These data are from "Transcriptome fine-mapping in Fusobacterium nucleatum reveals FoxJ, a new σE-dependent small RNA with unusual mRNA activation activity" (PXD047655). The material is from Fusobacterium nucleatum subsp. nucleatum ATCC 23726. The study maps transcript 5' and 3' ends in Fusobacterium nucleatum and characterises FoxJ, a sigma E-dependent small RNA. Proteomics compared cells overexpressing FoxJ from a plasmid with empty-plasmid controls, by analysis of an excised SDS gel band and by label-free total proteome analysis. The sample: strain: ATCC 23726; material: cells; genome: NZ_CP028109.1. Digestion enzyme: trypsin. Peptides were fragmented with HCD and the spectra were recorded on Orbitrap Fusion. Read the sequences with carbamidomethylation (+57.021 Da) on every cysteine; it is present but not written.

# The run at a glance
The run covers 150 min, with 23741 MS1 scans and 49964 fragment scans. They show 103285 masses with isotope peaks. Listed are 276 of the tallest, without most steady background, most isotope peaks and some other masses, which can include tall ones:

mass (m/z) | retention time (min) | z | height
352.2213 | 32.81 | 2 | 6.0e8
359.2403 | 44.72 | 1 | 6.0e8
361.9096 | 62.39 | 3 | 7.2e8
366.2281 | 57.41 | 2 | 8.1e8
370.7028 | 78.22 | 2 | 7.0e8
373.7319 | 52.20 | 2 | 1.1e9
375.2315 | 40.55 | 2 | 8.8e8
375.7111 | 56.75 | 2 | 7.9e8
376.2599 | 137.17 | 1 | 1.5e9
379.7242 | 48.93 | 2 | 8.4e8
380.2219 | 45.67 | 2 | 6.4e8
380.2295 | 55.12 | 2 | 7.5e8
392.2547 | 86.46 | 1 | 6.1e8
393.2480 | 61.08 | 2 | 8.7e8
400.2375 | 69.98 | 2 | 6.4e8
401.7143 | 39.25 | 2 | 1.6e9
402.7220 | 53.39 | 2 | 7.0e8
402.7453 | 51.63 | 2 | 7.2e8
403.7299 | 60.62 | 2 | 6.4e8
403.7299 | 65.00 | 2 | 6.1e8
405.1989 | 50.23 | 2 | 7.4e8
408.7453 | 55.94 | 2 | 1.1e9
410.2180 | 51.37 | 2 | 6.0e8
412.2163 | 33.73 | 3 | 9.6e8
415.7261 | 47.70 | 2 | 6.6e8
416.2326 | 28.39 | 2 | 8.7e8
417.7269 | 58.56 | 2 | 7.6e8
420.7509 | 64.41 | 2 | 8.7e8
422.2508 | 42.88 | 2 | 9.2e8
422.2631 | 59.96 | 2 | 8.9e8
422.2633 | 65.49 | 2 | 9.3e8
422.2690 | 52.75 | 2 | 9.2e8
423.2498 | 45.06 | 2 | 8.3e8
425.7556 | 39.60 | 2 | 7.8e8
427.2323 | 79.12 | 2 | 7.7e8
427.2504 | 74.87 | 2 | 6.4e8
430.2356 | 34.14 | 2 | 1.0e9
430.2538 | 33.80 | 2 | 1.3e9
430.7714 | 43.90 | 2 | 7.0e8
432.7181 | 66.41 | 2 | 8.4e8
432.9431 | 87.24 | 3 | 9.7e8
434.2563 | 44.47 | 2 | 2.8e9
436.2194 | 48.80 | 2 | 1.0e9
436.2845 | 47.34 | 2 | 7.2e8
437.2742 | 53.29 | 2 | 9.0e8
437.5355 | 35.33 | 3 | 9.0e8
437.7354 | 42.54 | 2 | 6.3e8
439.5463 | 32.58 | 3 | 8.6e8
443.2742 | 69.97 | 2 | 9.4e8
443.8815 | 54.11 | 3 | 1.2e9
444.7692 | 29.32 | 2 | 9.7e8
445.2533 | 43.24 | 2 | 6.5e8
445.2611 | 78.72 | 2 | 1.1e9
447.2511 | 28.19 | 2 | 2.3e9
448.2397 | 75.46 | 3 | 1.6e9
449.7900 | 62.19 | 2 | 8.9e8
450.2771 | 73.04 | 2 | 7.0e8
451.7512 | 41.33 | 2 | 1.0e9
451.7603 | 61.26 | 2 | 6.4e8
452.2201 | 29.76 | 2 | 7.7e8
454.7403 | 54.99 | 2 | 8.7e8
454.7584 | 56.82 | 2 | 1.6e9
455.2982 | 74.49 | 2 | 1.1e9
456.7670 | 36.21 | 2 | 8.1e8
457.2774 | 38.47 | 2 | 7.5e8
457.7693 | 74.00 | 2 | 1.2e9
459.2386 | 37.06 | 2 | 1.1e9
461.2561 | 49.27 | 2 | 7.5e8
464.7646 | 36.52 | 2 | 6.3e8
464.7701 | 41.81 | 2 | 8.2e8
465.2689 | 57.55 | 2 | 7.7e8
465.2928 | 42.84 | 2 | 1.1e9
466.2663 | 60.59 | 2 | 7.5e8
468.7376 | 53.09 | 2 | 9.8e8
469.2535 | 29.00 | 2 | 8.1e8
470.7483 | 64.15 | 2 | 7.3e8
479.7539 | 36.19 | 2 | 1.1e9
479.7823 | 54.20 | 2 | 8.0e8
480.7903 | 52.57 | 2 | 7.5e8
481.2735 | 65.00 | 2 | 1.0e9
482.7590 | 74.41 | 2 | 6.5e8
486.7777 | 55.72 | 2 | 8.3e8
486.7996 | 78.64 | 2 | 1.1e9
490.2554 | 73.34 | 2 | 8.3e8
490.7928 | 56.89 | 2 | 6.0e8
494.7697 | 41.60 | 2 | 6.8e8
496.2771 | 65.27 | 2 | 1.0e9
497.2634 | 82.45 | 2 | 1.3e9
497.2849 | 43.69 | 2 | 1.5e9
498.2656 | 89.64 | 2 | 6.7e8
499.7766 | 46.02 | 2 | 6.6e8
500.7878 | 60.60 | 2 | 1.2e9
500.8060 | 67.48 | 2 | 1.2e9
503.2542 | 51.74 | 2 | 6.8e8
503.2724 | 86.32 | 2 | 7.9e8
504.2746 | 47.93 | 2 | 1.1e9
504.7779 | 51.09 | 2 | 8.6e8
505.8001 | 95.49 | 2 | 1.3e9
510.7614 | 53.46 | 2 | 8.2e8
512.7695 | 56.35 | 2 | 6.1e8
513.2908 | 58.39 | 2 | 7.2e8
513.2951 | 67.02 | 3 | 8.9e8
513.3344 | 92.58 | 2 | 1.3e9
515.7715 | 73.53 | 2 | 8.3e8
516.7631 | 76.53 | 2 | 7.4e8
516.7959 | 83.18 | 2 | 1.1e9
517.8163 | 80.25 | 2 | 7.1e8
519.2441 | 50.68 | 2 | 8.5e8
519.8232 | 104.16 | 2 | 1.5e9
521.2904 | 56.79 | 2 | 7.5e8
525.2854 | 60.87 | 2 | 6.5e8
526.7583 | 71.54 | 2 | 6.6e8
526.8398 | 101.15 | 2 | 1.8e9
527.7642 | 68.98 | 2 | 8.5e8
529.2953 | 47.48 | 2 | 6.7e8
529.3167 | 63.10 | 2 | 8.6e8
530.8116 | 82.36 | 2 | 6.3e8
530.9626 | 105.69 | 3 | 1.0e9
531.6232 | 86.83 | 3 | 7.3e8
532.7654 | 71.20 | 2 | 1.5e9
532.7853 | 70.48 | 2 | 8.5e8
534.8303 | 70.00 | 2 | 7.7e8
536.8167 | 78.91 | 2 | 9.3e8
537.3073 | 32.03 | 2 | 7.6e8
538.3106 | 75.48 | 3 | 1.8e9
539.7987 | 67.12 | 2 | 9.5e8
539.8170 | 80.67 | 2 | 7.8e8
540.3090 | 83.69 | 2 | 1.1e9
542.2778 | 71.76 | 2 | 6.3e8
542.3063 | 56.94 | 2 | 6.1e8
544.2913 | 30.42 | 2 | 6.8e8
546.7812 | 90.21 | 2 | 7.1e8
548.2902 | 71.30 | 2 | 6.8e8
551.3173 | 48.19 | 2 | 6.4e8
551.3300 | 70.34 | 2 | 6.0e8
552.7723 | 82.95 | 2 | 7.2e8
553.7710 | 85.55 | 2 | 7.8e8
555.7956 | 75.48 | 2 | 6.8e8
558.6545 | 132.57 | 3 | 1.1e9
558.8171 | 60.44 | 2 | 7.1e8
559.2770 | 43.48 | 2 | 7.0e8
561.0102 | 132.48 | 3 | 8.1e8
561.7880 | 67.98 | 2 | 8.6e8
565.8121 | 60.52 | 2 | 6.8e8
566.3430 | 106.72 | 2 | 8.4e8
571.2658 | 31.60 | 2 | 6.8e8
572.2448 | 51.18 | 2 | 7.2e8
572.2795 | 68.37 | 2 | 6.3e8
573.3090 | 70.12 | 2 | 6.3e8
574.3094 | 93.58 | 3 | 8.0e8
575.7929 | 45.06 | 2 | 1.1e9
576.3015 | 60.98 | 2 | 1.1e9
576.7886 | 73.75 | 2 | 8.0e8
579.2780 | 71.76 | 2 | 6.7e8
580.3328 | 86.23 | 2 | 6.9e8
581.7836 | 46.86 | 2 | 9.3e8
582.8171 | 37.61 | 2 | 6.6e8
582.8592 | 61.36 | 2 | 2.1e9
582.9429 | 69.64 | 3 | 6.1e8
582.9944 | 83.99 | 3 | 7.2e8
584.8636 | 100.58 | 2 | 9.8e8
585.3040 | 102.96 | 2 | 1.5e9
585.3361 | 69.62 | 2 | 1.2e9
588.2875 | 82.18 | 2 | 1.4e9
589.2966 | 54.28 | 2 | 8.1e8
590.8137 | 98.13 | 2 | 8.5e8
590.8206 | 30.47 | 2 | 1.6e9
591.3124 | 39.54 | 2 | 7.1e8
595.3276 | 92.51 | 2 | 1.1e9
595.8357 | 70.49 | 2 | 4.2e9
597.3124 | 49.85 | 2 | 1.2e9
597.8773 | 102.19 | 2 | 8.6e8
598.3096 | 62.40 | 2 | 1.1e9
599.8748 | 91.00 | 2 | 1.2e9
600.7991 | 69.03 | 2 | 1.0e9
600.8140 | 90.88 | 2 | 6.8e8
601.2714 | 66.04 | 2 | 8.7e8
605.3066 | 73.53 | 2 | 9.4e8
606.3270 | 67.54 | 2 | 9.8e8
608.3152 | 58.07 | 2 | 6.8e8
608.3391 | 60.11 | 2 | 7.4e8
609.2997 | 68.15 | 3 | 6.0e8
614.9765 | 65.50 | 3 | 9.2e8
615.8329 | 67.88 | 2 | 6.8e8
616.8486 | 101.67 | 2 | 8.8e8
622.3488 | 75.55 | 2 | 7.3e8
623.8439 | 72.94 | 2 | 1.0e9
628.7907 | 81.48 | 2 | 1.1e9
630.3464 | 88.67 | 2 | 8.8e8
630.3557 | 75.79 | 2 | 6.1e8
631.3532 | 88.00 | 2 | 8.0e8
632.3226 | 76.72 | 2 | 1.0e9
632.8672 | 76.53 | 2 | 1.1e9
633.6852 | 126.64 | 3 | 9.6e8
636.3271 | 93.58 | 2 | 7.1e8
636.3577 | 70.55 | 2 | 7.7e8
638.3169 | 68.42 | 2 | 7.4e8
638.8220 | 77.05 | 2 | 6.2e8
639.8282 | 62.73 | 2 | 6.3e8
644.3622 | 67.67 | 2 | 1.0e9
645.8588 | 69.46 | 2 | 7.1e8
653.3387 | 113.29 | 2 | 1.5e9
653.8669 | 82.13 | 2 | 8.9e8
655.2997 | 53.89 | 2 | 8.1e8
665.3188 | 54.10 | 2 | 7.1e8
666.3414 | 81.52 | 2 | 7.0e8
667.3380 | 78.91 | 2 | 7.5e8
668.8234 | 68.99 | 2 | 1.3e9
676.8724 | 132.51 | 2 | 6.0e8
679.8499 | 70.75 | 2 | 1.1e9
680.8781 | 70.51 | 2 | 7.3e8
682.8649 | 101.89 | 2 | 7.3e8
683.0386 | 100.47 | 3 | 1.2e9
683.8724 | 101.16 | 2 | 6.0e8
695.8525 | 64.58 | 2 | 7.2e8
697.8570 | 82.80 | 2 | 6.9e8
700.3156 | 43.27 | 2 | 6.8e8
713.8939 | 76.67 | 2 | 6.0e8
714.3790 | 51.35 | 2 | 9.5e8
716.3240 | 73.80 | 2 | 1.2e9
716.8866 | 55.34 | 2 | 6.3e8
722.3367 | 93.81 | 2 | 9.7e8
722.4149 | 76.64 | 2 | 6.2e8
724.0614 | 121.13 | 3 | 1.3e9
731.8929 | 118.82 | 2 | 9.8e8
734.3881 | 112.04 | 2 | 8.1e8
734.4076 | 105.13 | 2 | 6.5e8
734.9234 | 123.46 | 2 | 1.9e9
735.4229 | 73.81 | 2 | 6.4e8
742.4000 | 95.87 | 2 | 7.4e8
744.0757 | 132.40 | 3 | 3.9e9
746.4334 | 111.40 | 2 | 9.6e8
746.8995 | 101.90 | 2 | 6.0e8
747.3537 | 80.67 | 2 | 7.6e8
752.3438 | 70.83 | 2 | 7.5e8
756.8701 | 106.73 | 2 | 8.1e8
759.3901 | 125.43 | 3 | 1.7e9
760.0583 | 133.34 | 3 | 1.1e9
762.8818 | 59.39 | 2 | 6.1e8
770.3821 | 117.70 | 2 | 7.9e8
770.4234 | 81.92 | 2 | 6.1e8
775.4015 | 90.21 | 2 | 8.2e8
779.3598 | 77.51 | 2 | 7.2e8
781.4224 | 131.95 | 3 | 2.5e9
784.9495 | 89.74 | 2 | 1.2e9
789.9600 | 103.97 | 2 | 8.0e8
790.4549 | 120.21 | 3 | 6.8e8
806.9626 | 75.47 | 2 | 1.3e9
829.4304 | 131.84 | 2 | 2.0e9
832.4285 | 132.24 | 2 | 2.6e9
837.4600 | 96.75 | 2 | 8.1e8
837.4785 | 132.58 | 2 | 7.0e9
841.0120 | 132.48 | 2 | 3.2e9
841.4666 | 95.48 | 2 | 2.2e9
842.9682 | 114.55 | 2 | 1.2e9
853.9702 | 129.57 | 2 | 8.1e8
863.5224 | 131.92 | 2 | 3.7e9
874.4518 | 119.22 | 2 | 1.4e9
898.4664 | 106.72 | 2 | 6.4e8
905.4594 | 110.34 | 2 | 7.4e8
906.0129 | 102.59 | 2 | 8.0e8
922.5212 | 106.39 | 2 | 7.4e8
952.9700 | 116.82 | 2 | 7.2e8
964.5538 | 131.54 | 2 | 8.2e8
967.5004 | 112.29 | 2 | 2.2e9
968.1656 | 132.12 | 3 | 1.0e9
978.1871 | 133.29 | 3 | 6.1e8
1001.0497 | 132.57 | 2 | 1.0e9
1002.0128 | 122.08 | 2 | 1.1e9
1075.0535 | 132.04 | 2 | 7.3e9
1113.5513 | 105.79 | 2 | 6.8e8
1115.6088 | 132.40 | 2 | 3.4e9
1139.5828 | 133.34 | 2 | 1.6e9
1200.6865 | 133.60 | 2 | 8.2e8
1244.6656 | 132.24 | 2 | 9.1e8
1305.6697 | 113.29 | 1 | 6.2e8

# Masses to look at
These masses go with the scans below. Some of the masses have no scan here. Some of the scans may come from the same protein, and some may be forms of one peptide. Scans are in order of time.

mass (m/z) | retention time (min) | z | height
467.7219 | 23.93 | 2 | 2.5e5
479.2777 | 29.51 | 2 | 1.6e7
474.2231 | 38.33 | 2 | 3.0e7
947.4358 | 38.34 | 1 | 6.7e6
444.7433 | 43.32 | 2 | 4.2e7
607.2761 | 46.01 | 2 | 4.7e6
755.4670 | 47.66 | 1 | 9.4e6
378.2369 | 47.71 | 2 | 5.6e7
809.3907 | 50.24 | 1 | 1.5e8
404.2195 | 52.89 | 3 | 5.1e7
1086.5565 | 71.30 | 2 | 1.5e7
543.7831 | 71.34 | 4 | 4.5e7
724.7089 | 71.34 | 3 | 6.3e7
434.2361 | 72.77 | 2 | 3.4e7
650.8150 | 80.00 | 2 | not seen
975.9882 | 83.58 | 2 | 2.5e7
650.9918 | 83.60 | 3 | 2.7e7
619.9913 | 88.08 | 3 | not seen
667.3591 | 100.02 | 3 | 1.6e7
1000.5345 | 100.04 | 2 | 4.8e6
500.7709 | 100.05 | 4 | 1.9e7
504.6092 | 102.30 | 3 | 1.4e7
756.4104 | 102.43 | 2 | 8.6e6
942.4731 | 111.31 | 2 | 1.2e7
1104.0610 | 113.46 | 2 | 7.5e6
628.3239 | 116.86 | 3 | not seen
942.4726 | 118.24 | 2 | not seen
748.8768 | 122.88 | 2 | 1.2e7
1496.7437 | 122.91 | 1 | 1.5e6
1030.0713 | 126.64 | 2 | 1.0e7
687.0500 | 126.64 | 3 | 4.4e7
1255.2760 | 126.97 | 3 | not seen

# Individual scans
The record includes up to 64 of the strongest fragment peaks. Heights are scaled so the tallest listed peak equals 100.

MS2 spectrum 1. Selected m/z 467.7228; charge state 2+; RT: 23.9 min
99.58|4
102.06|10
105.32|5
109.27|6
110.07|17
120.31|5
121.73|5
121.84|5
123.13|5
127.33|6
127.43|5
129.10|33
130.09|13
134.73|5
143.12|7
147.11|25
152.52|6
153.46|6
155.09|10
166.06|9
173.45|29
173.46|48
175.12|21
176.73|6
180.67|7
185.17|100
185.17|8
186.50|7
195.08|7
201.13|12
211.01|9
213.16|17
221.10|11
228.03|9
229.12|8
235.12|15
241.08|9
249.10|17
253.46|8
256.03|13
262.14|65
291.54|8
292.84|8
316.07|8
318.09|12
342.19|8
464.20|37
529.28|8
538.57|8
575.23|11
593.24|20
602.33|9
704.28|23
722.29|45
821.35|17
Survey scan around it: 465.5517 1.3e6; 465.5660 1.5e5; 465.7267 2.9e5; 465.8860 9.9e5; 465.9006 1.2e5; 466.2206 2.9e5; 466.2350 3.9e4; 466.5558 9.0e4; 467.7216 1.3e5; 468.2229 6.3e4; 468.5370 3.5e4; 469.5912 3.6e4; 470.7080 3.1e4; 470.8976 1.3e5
Peak assignments:
mz,ion
102.06,Imm-E
129.10,y1-H2O
130.09,y1-NH3
147.11,y1
185.17,a2
201.13,internal-VE-CO
213.16,b2
229.12,internal-VE
262.14,y2
318.09,internal-SDD
464.20,y4
575.23,y5-H2O
593.24,y5
704.28,y6-H2O
722.29,y6
821.35,y7
Match: LVEESDDK, probability 0.99
Protein: DNA-directed RNA polymerase subunit beta' (rpoC, Q8RHI7)

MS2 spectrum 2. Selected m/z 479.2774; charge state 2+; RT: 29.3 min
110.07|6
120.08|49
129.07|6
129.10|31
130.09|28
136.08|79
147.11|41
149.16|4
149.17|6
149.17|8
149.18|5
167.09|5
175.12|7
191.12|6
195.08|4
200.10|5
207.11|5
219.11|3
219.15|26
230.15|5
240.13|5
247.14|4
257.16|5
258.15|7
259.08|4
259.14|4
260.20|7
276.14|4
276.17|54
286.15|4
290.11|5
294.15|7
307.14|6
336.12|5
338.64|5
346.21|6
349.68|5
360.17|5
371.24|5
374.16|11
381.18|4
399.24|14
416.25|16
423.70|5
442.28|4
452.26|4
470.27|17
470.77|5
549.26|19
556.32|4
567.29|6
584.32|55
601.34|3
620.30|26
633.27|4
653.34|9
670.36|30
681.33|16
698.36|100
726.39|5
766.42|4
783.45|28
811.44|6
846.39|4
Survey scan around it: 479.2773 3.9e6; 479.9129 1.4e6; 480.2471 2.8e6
Peak assignments:
mz,ion
129.10,y1-H2O
130.09,y1-NH3
147.11,y1
260.20,y2
286.15,b2
349.68,b6^2
371.24,a3
399.24,b3
442.28,a4
452.26,b4-H2O
470.27,b4
470.77,parent-NH3^2
556.32,a5
567.29,b5-NH3
584.32,b5
670.36,a6
681.33,b6-NH3
698.36,b6
783.45,a7
811.44,b7
Match: RELANNIK, probability 0.99
Protein: DNA-directed RNA polymerase subunit beta' (rpoC, Q8RHI7)

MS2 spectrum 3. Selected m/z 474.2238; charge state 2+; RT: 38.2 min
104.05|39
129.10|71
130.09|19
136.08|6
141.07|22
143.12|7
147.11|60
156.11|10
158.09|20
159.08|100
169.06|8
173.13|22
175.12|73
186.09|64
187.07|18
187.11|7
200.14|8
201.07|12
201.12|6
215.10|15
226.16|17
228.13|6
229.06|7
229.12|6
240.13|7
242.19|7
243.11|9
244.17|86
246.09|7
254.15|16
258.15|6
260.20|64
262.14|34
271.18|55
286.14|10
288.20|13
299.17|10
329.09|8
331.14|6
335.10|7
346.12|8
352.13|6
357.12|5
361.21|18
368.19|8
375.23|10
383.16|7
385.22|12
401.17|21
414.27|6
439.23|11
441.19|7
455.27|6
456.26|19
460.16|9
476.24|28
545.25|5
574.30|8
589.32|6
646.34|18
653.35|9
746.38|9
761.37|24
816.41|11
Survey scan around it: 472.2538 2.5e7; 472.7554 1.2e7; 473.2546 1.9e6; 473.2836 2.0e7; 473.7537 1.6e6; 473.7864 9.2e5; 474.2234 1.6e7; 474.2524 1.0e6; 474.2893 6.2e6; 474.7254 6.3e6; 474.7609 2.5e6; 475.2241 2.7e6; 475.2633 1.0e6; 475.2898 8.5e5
Peak assignments:
mz,ion
104.05,Imm-M
129.10,y1-H2O
130.09,y1-NH3
147.11,y1
226.16,y2-H2O
229.06,b2-NH3
244.17,y2
246.09,b2
331.14,internal-CGI
346.12,internal-QCG
357.12,b3-NH3
414.27,y4
460.16,internal-NQCG
574.30,y5
816.41,y7
Match: MNQCGIPK, probability 0.99
Protein: DNA-directed RNA polymerase subunit beta' (rpoC, Q8RHI7)

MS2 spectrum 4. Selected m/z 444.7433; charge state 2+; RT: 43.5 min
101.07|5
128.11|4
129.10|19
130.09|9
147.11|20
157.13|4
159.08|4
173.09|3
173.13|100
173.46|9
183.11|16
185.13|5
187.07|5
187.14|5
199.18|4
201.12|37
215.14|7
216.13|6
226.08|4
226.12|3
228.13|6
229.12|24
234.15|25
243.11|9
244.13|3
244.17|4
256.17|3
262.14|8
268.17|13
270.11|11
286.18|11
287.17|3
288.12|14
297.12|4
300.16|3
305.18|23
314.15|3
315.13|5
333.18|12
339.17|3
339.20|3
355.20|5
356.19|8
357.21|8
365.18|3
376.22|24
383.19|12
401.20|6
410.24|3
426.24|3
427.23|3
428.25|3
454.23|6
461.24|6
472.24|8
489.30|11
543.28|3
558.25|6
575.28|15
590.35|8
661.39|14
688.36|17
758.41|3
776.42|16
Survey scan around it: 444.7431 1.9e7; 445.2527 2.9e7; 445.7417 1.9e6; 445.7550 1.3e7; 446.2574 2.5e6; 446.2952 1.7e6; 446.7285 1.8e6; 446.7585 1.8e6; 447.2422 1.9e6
Peak assignments:
mz,ion
101.07,Imm-Q
129.10,y1-H2O
130.09,y1-NH3
147.11,y1
173.13,a2
183.11,b2-H2O
201.12,b2
244.13,y2-H2O
262.14,y2
314.15,internal-NQA
315.13,internal-QAD
333.18,y3
356.19,internal-LNQ
410.24,b4-H2O
428.25,b4
461.24,y4
558.25,y5-NH3
575.28,y5
688.36,y6
Match: SLLNQADK, probability 0.99
Protein: DNA-directed RNA polymerase subunit beta' (rpoC, Q8RHI7)
Looks chimeric with: IDATLAASK (2+, m/z 445.25): b2 229.12, y2 234.15, b3 300.16, y3 305.18, y4 376.22, b4 401.20, y5 489.30, y6 590.35, y7 661.39, y8 776.42

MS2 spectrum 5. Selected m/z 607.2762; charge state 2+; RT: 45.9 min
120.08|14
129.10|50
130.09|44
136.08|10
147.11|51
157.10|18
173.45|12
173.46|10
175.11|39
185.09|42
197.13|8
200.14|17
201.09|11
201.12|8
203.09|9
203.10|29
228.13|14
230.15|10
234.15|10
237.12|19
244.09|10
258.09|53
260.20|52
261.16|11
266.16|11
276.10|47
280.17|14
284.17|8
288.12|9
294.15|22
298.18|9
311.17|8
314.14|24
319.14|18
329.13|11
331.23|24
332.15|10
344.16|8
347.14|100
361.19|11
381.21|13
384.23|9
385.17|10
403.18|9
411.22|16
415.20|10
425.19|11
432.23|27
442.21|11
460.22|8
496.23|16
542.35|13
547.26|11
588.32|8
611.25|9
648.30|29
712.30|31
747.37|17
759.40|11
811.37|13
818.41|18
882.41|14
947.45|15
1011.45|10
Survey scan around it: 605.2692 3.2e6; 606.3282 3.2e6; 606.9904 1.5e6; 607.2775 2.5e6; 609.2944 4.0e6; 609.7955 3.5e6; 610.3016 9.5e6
Peak assignments:
mz,ion
129.10,y1-H2O
130.09,y1-NH3
147.11,y1
175.11,a2
185.09,b2-H2O
203.10,b2
230.15,y2-CH4SO
288.12,internal-TDA
294.15,y2
314.14,b3-H2O
332.15,b3
361.19,y3-CH4SO
385.17,b4-H2O
403.18,b4
425.19,y3
432.23,y4-CH4SO
496.23,y4
547.26,y5-CH4SO
611.25,y5
648.30,y6-CH4SO
712.30,y6
747.37,y7-CH4SO
811.37,y7
818.41,y8-CH4SO
882.41,y8
947.45,y9-CH4SO
1011.45,y9
Match: TTEAVTDAMM(+15.99)K, probability 0.95
Protein: DNA-directed RNA polymerase subunit beta' (rpoC, Q8RHI7)

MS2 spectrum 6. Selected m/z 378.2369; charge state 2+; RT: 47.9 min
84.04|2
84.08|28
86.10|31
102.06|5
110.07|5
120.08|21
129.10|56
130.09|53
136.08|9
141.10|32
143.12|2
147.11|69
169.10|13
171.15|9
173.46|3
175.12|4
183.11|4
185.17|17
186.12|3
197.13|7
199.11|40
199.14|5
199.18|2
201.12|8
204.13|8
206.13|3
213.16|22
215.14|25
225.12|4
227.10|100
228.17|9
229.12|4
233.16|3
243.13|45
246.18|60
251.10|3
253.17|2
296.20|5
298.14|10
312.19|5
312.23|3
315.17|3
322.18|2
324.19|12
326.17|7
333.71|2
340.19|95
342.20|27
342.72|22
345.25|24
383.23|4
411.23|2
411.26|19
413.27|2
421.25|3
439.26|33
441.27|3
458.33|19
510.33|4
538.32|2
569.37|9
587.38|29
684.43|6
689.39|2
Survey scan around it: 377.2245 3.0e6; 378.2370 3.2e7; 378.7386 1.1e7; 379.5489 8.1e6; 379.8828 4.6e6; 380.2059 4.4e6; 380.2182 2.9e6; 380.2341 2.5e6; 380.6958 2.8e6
Peak assignments:
mz,ion
84.04,Imm-E-H2O
84.08,Imm-K-NH3
86.10,Imm-L/I
102.06,Imm-E
129.10,y1-H2O
130.09,y1-NH3
141.10,a2
147.11,y1
169.10,b2
228.17,y2-H2O
246.18,y2
298.14,b3
312.23,internal-IVV
322.18,internal-PEI-H2O
324.19,internal-EIV-H2O
333.71,y6-H2O^2
340.19,internal-PEI
342.20,internal-EIV
342.72,y6^2
345.25,y3
383.23,a4
411.23,b4
439.26,internal-PEIV
441.27,internal-EIVV
458.33,y4
538.32,internal-PEIVV
569.37,y5-H2O
587.38,y5
684.43,y6
Match: APEIVVK, probability 0.99
Protein: DNA-directed RNA polymerase subunit beta' (rpoC, Q8RHI7)

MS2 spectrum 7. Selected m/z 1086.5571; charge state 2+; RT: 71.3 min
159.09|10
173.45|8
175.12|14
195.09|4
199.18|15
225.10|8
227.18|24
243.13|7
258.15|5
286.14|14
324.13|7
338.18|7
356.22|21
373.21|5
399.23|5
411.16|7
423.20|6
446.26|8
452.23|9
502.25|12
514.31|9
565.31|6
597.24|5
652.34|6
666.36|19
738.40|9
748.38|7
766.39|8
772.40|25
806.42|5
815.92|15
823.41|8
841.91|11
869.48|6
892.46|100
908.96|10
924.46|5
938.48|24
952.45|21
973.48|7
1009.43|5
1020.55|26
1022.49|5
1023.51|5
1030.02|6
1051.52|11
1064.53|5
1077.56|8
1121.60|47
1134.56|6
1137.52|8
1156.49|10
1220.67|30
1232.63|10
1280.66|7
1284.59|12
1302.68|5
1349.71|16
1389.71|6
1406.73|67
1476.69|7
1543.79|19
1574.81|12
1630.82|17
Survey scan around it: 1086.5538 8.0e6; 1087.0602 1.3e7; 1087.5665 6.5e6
Peak assignments:
mz,ion
159.09,Imm-W
175.12,y1
195.09,internal-HG
199.18,a2
225.10,internal-SH
227.18,b2
243.13,internal-LE
286.14,internal-GEV
324.13,internal-HGE
338.18,y2
356.22,b3
411.16,internal-SHGE
423.20,internal-HGEV
452.23,y3
565.31,y4
666.36,y5
738.40,a6
748.38,b6-H2O
766.39,b6
772.40,y13^2
815.92,y14^2
823.41,b7
892.46,y7
908.96,y15^2
924.46,a8
952.45,b8
973.48,y16^2
1020.55,y8
1030.02,y17^2
1051.52,b9
1077.56,parent-H2O^2
1121.60,y9
1134.56,b10-H2O
1220.67,y10
1280.66,b11
1349.71,y11
1389.71,y12-NH3
1406.73,y12
1543.79,y13
1630.82,y14
Match: ILEWSHGEVTKPETINYR, probability 0.99
Protein: DNA-directed RNA polymerase subunit beta' (rpoC, Q8RHI7)

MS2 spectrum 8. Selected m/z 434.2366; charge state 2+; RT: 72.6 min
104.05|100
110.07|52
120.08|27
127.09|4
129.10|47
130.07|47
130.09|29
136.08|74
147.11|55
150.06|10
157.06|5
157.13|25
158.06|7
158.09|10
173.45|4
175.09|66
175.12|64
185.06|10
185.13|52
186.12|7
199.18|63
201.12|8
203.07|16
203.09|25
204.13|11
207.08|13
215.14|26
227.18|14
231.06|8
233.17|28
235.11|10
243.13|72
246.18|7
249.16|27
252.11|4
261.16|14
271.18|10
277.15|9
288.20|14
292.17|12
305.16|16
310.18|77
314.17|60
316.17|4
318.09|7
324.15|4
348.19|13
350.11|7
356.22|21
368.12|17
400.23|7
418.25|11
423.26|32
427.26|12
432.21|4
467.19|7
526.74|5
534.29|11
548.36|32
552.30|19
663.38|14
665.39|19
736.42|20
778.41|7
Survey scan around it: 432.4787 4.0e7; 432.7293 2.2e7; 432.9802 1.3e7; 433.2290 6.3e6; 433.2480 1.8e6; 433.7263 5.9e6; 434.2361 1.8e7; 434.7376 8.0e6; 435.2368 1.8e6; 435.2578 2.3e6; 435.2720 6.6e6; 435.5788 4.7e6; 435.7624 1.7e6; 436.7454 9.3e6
Peak assignments:
mz,ion
104.05,Imm-M
129.10,y1-H2O
130.09,y1-NH3
136.08,Imm-Y
147.11,y1
175.09,a2
203.09,b2
292.17,y2-H2O
310.18,y2
314.17,internal-ALE
316.17,b3
356.22,internal-LEL
423.26,y3
427.26,internal-ALEL
534.29,y4-H2O
552.30,y4
665.39,y5
736.42,y6
Match: MALELYK, probability 0.99
Protein: DNA-directed RNA polymerase subunit beta' (rpoC, Q8RHI7)

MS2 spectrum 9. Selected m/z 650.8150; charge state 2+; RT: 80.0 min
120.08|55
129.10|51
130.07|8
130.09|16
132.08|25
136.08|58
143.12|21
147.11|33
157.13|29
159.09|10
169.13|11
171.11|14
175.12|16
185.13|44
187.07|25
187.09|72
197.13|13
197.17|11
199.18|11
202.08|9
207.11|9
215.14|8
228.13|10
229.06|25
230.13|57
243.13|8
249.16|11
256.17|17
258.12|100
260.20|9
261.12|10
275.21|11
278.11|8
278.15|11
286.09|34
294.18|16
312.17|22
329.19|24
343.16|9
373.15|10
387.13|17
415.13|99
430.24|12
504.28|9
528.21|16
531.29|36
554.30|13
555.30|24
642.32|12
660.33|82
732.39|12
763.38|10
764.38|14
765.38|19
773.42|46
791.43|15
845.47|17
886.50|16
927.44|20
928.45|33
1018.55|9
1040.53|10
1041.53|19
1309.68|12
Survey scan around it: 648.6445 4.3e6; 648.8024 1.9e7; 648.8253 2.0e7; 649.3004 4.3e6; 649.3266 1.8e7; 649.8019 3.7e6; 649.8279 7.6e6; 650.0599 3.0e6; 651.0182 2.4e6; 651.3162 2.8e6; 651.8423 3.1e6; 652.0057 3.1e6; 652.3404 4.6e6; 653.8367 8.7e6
Peak assignments:
mz,ion
175.12,y1
229.06,b2
286.09,b3
312.17,y3-NH3
329.19,y3
387.13,a4
415.13,b4
430.24,y4
528.21,b5
531.29,y5
642.32,y6-H2O
660.33,y6
773.42,y7
886.50,y8
Match: MN(-17.03)GELIETTPGR, probability 0.75
Protein: DNA-directed RNA polymerase subunit beta' (rpoC, Q8RHI7), if the peptide is right

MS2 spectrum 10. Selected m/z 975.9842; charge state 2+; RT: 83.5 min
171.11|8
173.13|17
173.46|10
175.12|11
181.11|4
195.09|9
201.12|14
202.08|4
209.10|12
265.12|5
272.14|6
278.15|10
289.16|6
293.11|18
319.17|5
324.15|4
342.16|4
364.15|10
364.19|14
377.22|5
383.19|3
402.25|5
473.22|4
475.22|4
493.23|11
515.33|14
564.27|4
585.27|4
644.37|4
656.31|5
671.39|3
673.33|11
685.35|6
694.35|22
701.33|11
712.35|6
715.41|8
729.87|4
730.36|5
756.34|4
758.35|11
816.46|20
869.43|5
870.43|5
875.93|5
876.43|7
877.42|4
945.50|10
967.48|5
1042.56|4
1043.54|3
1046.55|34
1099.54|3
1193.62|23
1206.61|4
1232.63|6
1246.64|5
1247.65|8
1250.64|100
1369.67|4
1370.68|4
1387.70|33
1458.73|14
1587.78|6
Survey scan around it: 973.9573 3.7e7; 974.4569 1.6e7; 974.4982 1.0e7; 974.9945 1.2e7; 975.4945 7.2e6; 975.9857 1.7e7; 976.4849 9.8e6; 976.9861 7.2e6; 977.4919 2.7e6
Peak assignments:
mz,ion
173.13,a2
175.12,y1
181.11,internal-AH-CO
195.09,internal-HG
201.12,b2
209.10,internal-AH
265.12,internal-YE-CO
272.14,y2-NH3
289.16,y2
293.11,internal-YE
342.16,internal-HGF
364.15,internal-YEA
364.19,b3
402.25,y3
475.22,b4-H2O
493.23,b4
515.33,y4
564.27,b5
644.37,y5
673.33,a6
685.35,y12-H2O^2
694.35,y12^2
701.33,b6
715.41,y6
729.87,y13^2
758.35,b7
816.46,y7
875.93,y15^2
876.43,y15^2 13C
945.50,y8
967.48,parent-NH3^2
1046.55,y9
1193.62,y10
1232.63,y11-H2O
1250.64,y11
1370.68,y12-NH3
1387.70,y12
1458.73,y13
1587.78,y14
Match: SLYEAHGFTETAELINR, probability 0.99
Protein: DNA-directed RNA polymerase subunit beta' (rpoC, Q8RHI7)

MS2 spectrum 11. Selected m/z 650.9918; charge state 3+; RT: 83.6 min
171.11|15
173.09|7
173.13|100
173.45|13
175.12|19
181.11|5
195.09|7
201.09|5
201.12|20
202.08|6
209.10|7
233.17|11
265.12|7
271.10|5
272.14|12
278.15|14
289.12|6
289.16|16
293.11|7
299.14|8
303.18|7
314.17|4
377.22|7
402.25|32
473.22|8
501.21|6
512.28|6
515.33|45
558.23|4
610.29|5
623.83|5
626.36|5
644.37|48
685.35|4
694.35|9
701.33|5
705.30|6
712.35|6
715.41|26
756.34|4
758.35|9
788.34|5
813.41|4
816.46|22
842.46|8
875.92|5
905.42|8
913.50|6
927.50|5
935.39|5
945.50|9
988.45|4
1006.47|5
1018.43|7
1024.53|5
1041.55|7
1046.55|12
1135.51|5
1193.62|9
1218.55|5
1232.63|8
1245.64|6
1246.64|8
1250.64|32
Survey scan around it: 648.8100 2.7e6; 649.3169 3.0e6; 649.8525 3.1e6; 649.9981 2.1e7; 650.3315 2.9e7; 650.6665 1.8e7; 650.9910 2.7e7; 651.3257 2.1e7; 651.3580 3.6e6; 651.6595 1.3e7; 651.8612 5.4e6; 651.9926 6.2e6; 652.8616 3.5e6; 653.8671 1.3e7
The same neutral mass as scan 10, in a different charge state and at about the same time. Shared peaks include scan 10's y6, y7, y8, y9, y10, y11, y12^2 and y15^2.
Peak assignments:
mz,ion
173.09,internal-TA
173.13,a2
175.12,y1
181.11,internal-AH-CO
195.09,internal-HG
201.09,internal-EA
201.12,b2
209.10,internal-AH
265.12,internal-YE-CO
272.14,y2-NH3
289.16,y2
293.11,internal-YE
314.17,internal-AEL
402.25,y3
501.21,internal-YEAH
515.33,y4
626.36,y5-H2O
644.37,y5
685.35,y12-H2O^2
694.35,y12^2
701.33,b6
715.41,y6
758.35,b7
816.46,y7
875.92,y15^2
905.42,b8
927.50,y8-H2O
945.50,y8
988.45,b9-H2O
1006.47,b9
1046.55,y9
1135.51,b10
1193.62,y10
1218.55,b11-H2O
1232.63,y11-H2O
1250.64,y11
Match: SLYEAHGFTETAELINR, probability 0.99
Protein: DNA-directed RNA polymerase subunit beta' (rpoC, Q8RHI7)

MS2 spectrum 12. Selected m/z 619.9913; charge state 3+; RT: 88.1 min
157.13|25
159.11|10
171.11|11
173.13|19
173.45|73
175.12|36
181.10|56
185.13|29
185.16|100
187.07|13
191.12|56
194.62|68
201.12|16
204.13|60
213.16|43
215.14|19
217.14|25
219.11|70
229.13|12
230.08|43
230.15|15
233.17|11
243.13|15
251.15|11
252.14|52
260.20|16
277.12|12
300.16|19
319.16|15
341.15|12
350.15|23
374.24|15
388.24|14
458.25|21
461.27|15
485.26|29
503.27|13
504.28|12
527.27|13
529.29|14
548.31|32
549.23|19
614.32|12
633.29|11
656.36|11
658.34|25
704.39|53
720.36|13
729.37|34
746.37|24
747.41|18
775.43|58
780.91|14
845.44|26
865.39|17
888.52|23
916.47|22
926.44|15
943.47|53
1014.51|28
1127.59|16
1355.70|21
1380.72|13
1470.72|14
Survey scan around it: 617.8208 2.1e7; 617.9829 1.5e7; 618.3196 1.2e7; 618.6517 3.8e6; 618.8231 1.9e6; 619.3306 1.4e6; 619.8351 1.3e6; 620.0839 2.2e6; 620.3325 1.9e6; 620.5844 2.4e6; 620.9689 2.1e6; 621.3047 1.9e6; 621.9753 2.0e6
Peak assignments:
mz,ion
175.12,y1
194.62,y3^2
252.14,y4^2
300.16,internal-EAV
388.24,y3
458.25,y8^2
485.26,y4-H2O
503.27,y4
529.29,b4
658.34,b5
720.36,y13-H2O^2
729.37,b6
926.44,b8-NH3
943.47,b8
1014.51,b9
1127.59,b10
1355.70,b12
1470.72,b13
Match: RMLQEAVDALIDN(+0.98)GRR, probability 0.99
Protein: DNA-directed RNA polymerase subunit beta' (rpoC, Q8RHI7)

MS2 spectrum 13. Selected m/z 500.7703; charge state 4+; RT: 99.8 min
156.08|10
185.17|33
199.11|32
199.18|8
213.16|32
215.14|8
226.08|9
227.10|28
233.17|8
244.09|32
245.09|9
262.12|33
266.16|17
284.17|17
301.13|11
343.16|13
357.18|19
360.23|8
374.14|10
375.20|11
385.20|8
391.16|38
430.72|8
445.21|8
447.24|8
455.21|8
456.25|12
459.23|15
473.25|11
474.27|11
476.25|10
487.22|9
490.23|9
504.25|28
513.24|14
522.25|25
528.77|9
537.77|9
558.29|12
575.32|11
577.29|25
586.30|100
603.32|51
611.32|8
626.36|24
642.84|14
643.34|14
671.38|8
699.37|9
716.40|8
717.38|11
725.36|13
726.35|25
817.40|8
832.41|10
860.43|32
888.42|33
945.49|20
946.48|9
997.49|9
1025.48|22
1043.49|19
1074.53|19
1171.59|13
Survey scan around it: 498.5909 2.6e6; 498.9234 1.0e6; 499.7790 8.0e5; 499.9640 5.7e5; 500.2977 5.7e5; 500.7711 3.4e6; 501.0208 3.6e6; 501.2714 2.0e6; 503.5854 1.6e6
Peak assignments:
mz,ion
185.17,a2
213.16,b2
266.16,y2-H2O
284.17,y2
357.18,internal-NEI
360.23,b3
375.20,internal-LFN
391.16,internal-FNE
447.24,y3
455.21,internal-PEID
473.25,y7^2
474.27,b4
504.25,internal-LFNE
528.77,y8-H2O^2
537.77,y8^2
575.32,a5
577.29,y9-H2O^2
586.30,y9^2
603.32,b5
611.32,internal-PEIDR
642.84,y10^2
643.34,y10^2 13C
716.40,b6
717.38,y5
725.36,internal-PEIDRN
832.41,y6
945.49,y7
1074.53,y8
1171.59,y9
Match: VLFNEILPEIDRNYHK, probability 0.99
Protein: DNA-directed RNA polymerase subunit beta' (rpoC, Q8RHI7)

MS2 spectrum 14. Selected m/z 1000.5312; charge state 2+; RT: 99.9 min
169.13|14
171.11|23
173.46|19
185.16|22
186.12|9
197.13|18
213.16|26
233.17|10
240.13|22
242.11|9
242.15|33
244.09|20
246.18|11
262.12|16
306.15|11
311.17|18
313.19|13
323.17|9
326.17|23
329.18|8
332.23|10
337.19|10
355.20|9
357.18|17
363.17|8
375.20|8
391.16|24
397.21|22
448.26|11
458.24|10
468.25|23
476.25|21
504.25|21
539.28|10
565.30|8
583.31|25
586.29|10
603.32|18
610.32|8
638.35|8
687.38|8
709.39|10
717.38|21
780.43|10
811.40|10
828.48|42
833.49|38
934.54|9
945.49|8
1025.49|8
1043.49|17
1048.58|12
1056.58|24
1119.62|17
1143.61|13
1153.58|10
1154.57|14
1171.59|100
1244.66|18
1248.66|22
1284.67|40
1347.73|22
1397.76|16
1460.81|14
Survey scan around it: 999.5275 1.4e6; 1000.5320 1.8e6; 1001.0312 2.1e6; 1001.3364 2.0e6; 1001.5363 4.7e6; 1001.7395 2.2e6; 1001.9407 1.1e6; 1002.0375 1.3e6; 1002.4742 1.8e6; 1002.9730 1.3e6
The same neutral mass as scan 13, in a different charge state and at about the same time. Recurring here: that scan's b2, b5, y5, y7, y9 and y9^2.
Peak assignments:
mz,ion
185.16,a2
213.16,b2
332.23,a3
357.18,internal-NEI
375.20,internal-LFN
391.16,internal-FNE
504.25,internal-LFNE
586.29,y9^2
603.32,b5
717.38,y5
945.49,y7
1153.58,y9-H2O
1154.57,y9-NH3
1171.59,y9
1284.67,y10
1397.76,y11
Match: VLFNEILPEIDRNYHK, probability 0.90
Protein: DNA-directed RNA polymerase subunit beta' (rpoC, Q8RHI7)

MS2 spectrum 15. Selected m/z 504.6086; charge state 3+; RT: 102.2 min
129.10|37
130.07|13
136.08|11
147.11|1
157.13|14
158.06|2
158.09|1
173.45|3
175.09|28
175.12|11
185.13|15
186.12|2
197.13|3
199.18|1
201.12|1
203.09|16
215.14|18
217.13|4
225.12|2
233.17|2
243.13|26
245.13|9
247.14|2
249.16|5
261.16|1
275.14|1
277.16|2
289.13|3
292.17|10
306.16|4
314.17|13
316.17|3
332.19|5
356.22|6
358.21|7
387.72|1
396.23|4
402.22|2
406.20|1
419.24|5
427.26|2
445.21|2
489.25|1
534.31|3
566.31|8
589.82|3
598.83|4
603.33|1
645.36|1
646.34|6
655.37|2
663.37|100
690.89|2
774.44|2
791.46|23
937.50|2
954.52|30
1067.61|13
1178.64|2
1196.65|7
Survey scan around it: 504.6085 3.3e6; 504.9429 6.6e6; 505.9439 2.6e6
Compared with scan 8, this peptide measures about 644.35 Da heavier. Recurring here: scan 8's b2 and b3. Moved by the same mass: scan 8's y1 to 791.46 (y6 here), y2 to 954.52 (y7 here), y3 to 1067.61 (y8 here), y4 to 1196.65 (y9 here).
Peak assignments:
mz,ion
136.08,Imm-Y
157.13,internal-AL-CO
158.09,y1-NH3
175.09,a2
175.12,y1
185.13,internal-AL
203.09,b2
215.14,internal-LE-CO
217.13,internal-PF-CO
225.12,internal-LE-H2O
233.17,internal-FI-CO
243.13,internal-LE
245.13,internal-PF
249.16,internal-LY-CO
261.16,internal-FI
277.16,internal-LY
289.13,y2-NH3
292.17,internal-YK
306.16,y2
314.17,internal-ALE
316.17,b3
332.19,y5^2
356.22,internal-LEL
358.21,internal-PFI
387.72,y6-NH3^2
396.23,y6^2
402.22,y3-NH3
406.20,internal-ELY
419.24,y3
427.26,internal-ALEL
445.21,b4
489.25,internal-PFIM
534.31,y8^2
566.31,y4
589.82,y9-H2O^2
598.83,y9^2
646.34,y5-NH3
655.37,y10^2
663.37,y5
690.89,y11^2
774.44,y6-NH3
791.46,y6
937.50,y7-NH3
954.52,y7
1067.61,y8
1178.64,y9-H2O
1196.65,y9
Match: MALELYKPFIMR, probability 0.99
Protein: DNA-directed RNA polymerase subunit beta' (rpoC, Q8RHI7)

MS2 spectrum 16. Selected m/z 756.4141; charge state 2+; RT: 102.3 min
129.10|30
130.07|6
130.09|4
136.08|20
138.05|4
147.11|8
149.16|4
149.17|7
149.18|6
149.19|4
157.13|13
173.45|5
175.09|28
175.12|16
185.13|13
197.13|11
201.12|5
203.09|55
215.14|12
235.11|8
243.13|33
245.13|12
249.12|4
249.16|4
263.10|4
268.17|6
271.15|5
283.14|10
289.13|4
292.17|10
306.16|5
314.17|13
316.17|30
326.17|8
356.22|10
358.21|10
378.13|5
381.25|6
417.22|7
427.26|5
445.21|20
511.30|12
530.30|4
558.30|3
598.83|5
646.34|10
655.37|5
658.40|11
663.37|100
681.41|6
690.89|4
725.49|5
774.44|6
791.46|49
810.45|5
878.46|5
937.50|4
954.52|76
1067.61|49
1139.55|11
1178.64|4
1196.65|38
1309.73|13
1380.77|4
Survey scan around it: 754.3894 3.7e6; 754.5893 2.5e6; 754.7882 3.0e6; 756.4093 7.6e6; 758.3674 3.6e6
The same neutral mass as scan 15, at another charge and at about the same time. The peaks in common include scan 15's y5, y6, y7, y8, y9, y9^2, y10^2 and y11^2.
Peak assignments:
mz,ion
136.08,Imm-Y
157.13,internal-AL-CO
175.09,a2
175.12,y1
185.13,internal-AL
203.09,b2
215.14,internal-LE-CO
243.13,internal-LE
245.13,internal-PF
289.13,y2-NH3
292.17,internal-YK
306.16,y2
314.17,internal-ALE
316.17,b3
356.22,internal-LEL
358.21,internal-PFI
417.22,a4
427.26,internal-ALEL
445.21,b4
530.30,a5
558.30,b5
598.83,y9^2
646.34,y5-NH3
655.37,y10^2
663.37,y5
690.89,y11^2
774.44,y6-NH3
791.46,y6
937.50,y7-NH3
954.52,y7
1067.61,y8
1178.64,y9-H2O
1196.65,y9
1309.73,y10
1380.77,y11
Match: MALELYKPFIMR, probability 0.90
Protein: DNA-directed RNA polymerase subunit beta' (rpoC, Q8RHI7)

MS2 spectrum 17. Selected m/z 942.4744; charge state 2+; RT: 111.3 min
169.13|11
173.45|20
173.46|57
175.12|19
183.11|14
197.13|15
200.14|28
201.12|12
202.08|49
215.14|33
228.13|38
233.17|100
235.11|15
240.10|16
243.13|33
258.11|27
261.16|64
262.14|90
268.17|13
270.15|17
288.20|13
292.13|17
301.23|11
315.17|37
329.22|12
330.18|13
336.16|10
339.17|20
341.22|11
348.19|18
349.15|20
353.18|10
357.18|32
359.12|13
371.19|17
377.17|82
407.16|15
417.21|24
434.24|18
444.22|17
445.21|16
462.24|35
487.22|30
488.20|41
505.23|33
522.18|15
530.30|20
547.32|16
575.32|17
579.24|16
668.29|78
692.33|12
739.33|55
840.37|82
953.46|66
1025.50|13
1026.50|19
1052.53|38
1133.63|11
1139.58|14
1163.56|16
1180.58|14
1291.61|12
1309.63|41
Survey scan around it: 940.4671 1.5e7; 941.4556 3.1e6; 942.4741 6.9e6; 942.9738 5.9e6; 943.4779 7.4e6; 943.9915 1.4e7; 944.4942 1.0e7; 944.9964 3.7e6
Peak assignments:
mz,ion
197.13,internal-IT-H2O
200.14,internal-NI-CO
202.08,internal-SN
215.14,internal-IT
228.13,internal-NI
233.17,a2
235.11,internal-FS
240.10,internal-EQ-H2O
243.13,internal-IE
258.11,internal-EQ
261.16,b2
262.14,y2
292.13,internal-YQ
315.17,internal-SNI
330.18,b3-H2O
336.16,internal-TAY
339.17,internal-NIE-H2O
341.22,internal-QVI
348.19,b3
349.15,internal-FSN
353.18,internal-IEQ-H2O
357.18,internal-NIE
359.12,internal-QN(+0.98)D
371.19,internal-IEQ
377.17,y3
407.16,internal-YQN(+0.98)
434.24,a4
444.22,b4-H2O
445.21,b4-NH3
462.24,b4
487.22,y4-H2O
488.20,y4-NH3
505.23,y4
522.18,internal-YQN(+0.98)D
547.32,a5
575.32,b5
668.29,y5
739.33,y6
840.37,y7
953.46,y8
1052.53,y9
1163.56,y10-NH3
1180.58,y10
1291.61,y11-H2O
1309.63,y11
Match: LFSNIEQVITAYQN(+0.98)DK, probability 0.50; IFSNIEQVITAYQN(+0.98)DK, probability 0.50
Protein: DNA-directed RNA polymerase subunit beta' (rpoC, Q8RHI7)

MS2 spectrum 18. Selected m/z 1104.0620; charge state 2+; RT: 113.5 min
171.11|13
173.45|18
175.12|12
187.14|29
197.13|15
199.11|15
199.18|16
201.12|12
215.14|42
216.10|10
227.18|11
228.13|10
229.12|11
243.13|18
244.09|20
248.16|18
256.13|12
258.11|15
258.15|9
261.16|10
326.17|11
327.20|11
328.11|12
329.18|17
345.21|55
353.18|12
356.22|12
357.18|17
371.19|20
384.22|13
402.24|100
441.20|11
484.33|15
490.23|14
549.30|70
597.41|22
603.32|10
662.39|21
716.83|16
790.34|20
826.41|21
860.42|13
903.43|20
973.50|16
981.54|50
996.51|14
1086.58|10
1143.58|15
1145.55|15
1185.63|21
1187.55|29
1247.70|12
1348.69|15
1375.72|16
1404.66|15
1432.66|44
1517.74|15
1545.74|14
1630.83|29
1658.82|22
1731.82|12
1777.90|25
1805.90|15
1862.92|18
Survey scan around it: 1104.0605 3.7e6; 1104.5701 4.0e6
Peak assignments:
mz,ion
171.11,internal-GL
187.14,a2
197.13,b2-H2O
199.11,internal-PT
199.18,internal-II-CO
215.14,b2
227.18,internal-II
228.13,internal-LN
243.13,internal-EI
248.16,y2
256.13,internal-GPT
261.16,internal-LF
327.20,y3-H2O
329.18,b3
345.21,y3
356.22,internal-EII
384.22,y4-H2O
402.24,y4
549.30,y5
662.39,y6
716.83,b12^2
826.41,b7
996.51,b9
1143.58,b10
1404.66,a12
1432.66,b12
1517.74,a13
1545.74,b13
1630.83,a14
1658.82,b14
1777.90,a15
1805.90,b15
1862.92,b16
Match: TLNPERDGLFCEIIFGPTK, probability 0.99
Protein: DNA-directed RNA polymerase subunit beta' (rpoC, Q8RHI7)

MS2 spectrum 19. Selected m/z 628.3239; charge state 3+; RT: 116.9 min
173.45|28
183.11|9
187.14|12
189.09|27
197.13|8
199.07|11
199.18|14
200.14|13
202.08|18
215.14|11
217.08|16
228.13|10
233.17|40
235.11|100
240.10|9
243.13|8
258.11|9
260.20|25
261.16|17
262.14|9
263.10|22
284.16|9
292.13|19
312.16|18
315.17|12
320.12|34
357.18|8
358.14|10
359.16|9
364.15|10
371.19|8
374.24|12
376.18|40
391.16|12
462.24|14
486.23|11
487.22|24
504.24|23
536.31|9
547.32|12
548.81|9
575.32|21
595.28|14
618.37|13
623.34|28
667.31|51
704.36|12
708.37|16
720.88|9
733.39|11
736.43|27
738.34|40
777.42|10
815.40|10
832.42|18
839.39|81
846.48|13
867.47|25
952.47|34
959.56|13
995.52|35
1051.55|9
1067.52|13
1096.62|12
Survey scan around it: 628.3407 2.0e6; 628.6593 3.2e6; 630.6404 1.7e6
Peak assignments:
mz,ion
233.17,a2
261.16,b2
262.14,y2
315.17,internal-SNI
357.18,internal-NIE
358.14,internal-QND
359.16,y3-NH3
371.19,internal-IEQ
376.18,y3
462.24,b4
486.23,y4-H2O
487.22,y4-NH3
504.24,y4
547.32,a5
575.32,b5
667.31,y5
704.36,b6
738.34,y6
815.40,b7-NH3
832.42,b7
839.39,y7
952.47,y8
1051.55,y9
Match: LFSNIEQVITAYQNDK, probability 0.50; IFSNIEQVITAYQNDK, probability 0.50
Protein: DNA-directed RNA polymerase subunit beta' (rpoC, Q8RHI7)
Looks chimeric with: DFGAMISFELK (2+, m/z 629.31): y2 260.20, b2 263.10, b3 320.12, b4 391.16, y4 536.31, y5 623.34, y6 736.43, y7 867.47, y9 995.52

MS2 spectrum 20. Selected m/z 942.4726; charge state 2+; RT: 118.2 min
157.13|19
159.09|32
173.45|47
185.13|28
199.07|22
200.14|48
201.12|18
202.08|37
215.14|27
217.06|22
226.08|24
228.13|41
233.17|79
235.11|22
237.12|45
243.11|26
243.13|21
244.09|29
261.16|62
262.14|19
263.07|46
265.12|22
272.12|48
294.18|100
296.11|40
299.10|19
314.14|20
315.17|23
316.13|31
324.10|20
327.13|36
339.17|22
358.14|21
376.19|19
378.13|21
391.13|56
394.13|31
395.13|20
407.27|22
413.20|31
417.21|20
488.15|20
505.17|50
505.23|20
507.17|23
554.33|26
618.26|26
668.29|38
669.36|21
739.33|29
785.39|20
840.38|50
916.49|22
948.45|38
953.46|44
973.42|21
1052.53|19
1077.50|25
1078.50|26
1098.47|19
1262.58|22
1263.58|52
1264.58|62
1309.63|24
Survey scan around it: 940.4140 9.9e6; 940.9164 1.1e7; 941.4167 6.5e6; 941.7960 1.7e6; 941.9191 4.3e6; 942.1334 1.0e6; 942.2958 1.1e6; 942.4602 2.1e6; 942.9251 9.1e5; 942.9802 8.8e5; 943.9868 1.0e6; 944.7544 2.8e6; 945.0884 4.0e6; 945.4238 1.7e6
Peak assignments:
mz,ion
233.17,a2
261.16,b2
262.14,y2
376.19,y3
505.23,y4
668.29,y5
739.33,y6
840.38,y7
953.46,y8
1052.53,y9
1309.63,y11
Match: LFSNIEQVITAYQ(+0.98)NDK, probability 0.35; IFSNIEQVITAYQ(+0.98)NDK, probability 0.35; LFSNIEQVITAYQN(+0.98)DK, probability 0.25
Protein: DNA-directed RNA polymerase subunit beta' (rpoC, Q8RHI7)

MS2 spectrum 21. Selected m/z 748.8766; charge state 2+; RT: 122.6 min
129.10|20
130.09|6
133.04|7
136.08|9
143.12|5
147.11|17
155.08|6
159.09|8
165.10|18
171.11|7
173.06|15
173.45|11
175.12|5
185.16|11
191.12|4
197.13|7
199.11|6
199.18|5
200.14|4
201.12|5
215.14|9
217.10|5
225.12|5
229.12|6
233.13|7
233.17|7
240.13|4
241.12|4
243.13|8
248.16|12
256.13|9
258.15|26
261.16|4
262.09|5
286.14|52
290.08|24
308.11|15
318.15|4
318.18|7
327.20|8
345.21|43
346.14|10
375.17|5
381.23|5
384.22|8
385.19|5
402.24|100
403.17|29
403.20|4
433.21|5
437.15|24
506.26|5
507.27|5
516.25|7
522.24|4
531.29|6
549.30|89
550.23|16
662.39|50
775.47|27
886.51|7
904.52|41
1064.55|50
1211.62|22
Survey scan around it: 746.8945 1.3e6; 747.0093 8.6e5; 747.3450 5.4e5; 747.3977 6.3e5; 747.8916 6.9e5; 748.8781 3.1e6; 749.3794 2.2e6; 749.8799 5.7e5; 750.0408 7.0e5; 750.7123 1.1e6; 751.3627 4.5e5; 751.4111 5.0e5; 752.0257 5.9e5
Compared with scan 18, the neutral mass is about 710.37 Da lighter. Recurring here: that scan's y2, y3, y4, y5 and y6. Shifted by that mass: that scan's b9 to 286.14 (b3 here), b10 to 433.21 (b4 here).
Peak assignments:
mz,ion
129.10,y1-H2O
130.09,y1-NH3
133.04,Imm-C(cam)
143.12,internal-GL-CO
147.11,y1
155.08,internal-GP
171.11,internal-GL
173.06,b2
199.11,internal-PT
215.14,internal-EI-CO
225.12,internal-EI-H2O
233.17,internal-LF-CO
243.13,internal-EI
248.16,y2
256.13,internal-GPT
258.15,a3
261.16,internal-LF
262.09,internal-CE-CO
286.14,b3
290.08,internal-CE
308.11,internal-FC
318.18,internal-GLF
327.20,y3-H2O
345.21,y3
384.22,y4-H2O
402.24,y4
403.17,internal-CEI
403.20,internal-FGPT
433.21,b4
437.15,internal-FCE
516.25,internal-CEII
531.29,y5-H2O
549.30,y5
550.23,internal-LFCE
662.39,y6
775.47,y7
886.51,y8-H2O
904.52,y8
1064.55,y9
1211.62,y10
Match: DGLFCEIIFGPTK, probability 0.99
Protein: DNA-directed RNA polymerase subunit beta' (rpoC, Q8RHI7)

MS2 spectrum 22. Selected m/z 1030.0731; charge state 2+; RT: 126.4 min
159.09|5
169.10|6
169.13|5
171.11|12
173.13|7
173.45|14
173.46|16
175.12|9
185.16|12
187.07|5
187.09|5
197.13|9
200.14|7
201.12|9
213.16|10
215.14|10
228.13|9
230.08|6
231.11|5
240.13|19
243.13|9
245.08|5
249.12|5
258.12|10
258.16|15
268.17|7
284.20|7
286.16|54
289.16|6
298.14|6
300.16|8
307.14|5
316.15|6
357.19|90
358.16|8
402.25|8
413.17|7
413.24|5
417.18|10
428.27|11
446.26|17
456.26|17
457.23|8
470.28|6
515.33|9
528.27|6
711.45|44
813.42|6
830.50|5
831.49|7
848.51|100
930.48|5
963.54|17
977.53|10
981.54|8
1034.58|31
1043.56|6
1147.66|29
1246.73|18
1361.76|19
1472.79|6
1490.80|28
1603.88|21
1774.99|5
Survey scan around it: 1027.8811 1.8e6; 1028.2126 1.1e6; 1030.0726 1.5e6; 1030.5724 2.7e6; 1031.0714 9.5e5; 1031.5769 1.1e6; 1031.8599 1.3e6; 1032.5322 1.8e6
Peak assignments:
mz,ion
159.09,Imm-W
169.13,internal-PV-CO
171.11,internal-AV
175.12,y1
185.16,internal-VI-CO
187.07,internal-AD
197.13,internal-PV
200.14,internal-LN-CO
213.16,internal-VI
215.14,internal-IE-CO
228.13,internal-LN
243.13,internal-IE
245.08,internal-ED
258.12,internal-WA
258.16,a2
284.20,internal-AVI
286.16,b2
289.16,y2
300.16,internal-IAD
357.19,b3
358.16,internal-IED
402.25,y3
413.24,internal-AVIE
428.27,a4
456.26,b4
457.23,internal-VIED
470.28,internal-WAVI
515.33,y4
711.45,y6
813.42,b7
831.49,y7-NH3
848.51,y7
963.54,y8
1034.58,y9
1147.66,y10
1246.73,y11
1361.76,y12
1472.79,y13-H2O
1490.80,y13
1603.88,y14
Match: VWAVIEDVIADHPVLLNR, probability 0.99
Protein: DNA-directed RNA polymerase subunit beta' (rpoC, Q8RHI7)

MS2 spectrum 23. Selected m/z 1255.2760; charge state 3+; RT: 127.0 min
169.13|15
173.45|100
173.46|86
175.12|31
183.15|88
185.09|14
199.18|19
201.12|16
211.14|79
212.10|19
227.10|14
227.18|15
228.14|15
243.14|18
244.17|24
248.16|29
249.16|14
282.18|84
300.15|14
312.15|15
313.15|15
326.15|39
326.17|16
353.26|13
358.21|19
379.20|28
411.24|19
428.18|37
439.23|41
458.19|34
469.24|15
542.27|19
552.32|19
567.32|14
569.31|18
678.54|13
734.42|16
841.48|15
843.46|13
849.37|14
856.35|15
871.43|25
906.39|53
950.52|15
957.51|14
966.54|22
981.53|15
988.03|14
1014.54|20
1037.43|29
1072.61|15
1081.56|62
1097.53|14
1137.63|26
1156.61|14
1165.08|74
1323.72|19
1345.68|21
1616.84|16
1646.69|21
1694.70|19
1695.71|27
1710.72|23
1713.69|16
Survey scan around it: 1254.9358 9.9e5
Peak assignments:
mz,ion
199.18,a2
227.18,b2
248.16,y2
358.21,b3
379.20,y3
542.27,y4
849.37,y6
906.39,y7
1014.54,b9
1037.43,y8
1646.69,y14-CH4SO
Match: LLMFAPNNIISPSSGEPIAVPSQDM(+15.99)VMGCFYMTK with an M+2 precursor, probability 0.85
Protein: DNA-directed RNA polymerase subunit beta' (rpoC, Q8RHI7)

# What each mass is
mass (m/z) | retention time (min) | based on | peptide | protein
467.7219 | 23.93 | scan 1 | LVEESDDK | rpoC
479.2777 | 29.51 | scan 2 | RELANNIK | rpoC
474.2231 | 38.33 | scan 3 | MNQCGIPK | rpoC
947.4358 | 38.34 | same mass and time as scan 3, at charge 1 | MNQCGIPK | rpoC
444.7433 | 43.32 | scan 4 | SLLNQADK | rpoC
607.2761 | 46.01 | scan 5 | TTEAVTDAMM(+15.99)K | rpoC
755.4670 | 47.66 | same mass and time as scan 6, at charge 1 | APEIVVK | rpoC
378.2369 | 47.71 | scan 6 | APEIVVK | rpoC
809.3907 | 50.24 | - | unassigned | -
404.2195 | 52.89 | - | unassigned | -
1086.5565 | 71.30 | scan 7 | ILEWSHGEVTKPETINYR | rpoC
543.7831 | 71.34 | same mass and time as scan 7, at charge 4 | ILEWSHGEVTKPETINYR | rpoC
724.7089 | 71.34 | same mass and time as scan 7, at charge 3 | ILEWSHGEVTKPETINYR | rpoC
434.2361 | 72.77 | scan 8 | MALELYK | rpoC
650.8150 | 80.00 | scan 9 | MN(-17.03)GELIETTPGR (uncertain) | rpoC, if the peptide is right
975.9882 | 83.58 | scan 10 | SLYEAHGFTETAELINR | rpoC
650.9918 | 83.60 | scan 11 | SLYEAHGFTETAELINR | rpoC
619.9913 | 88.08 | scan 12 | RMLQEAVDALIDN(+0.98)GRR | rpoC
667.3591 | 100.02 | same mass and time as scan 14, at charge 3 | VLFNEILPEIDRNYHK | rpoC
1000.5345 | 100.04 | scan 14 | VLFNEILPEIDRNYHK | rpoC
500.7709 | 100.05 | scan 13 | VLFNEILPEIDRNYHK | rpoC
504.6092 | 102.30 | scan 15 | MALELYKPFIMR | rpoC
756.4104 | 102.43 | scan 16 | MALELYKPFIMR | rpoC
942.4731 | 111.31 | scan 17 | LFSNIEQVITAYQN(+0.98)DK (I or L uncertain) | rpoC
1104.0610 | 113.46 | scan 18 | TLNPERDGLFCEIIFGPTK | rpoC
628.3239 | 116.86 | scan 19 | LFSNIEQVITAYQNDK (I or L uncertain) | rpoC
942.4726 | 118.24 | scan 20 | LFSNIEQVITAYQ(+0.98)NDK (site uncertain) | rpoC
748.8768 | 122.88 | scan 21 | DGLFCEIIFGPTK | rpoC
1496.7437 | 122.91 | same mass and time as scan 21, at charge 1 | DGLFCEIIFGPTK | rpoC
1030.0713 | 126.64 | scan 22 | VWAVIEDVIADHPVLLNR | rpoC
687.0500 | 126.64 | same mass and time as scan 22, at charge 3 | VWAVIEDVIADHPVLLNR | rpoC
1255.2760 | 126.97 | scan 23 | LLMFAPNNIISPSSGEPIAVPSQDM(+15.99)VMGCFYMTK with an M+2 precursor | rpoC

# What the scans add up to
- Scans 1, 2, 3, 4, 5, 6, 7, 8, 10, 11, 12, 13, 14, 15, 16, 17, 18, 19, 20, 21, 22 and 23: 17 peptides of DNA-directed RNA polymerase subunit beta' (rpoC, Q8RHI7). These scans cover residues 19-55, 276-282, 286-301, 352-359, 361-372, 377-384, 389-414, 471-504, 515-530, 553-568, 581-597, 626-633 and 663-673 of its 1319 residues. Scan 9 may belong here too.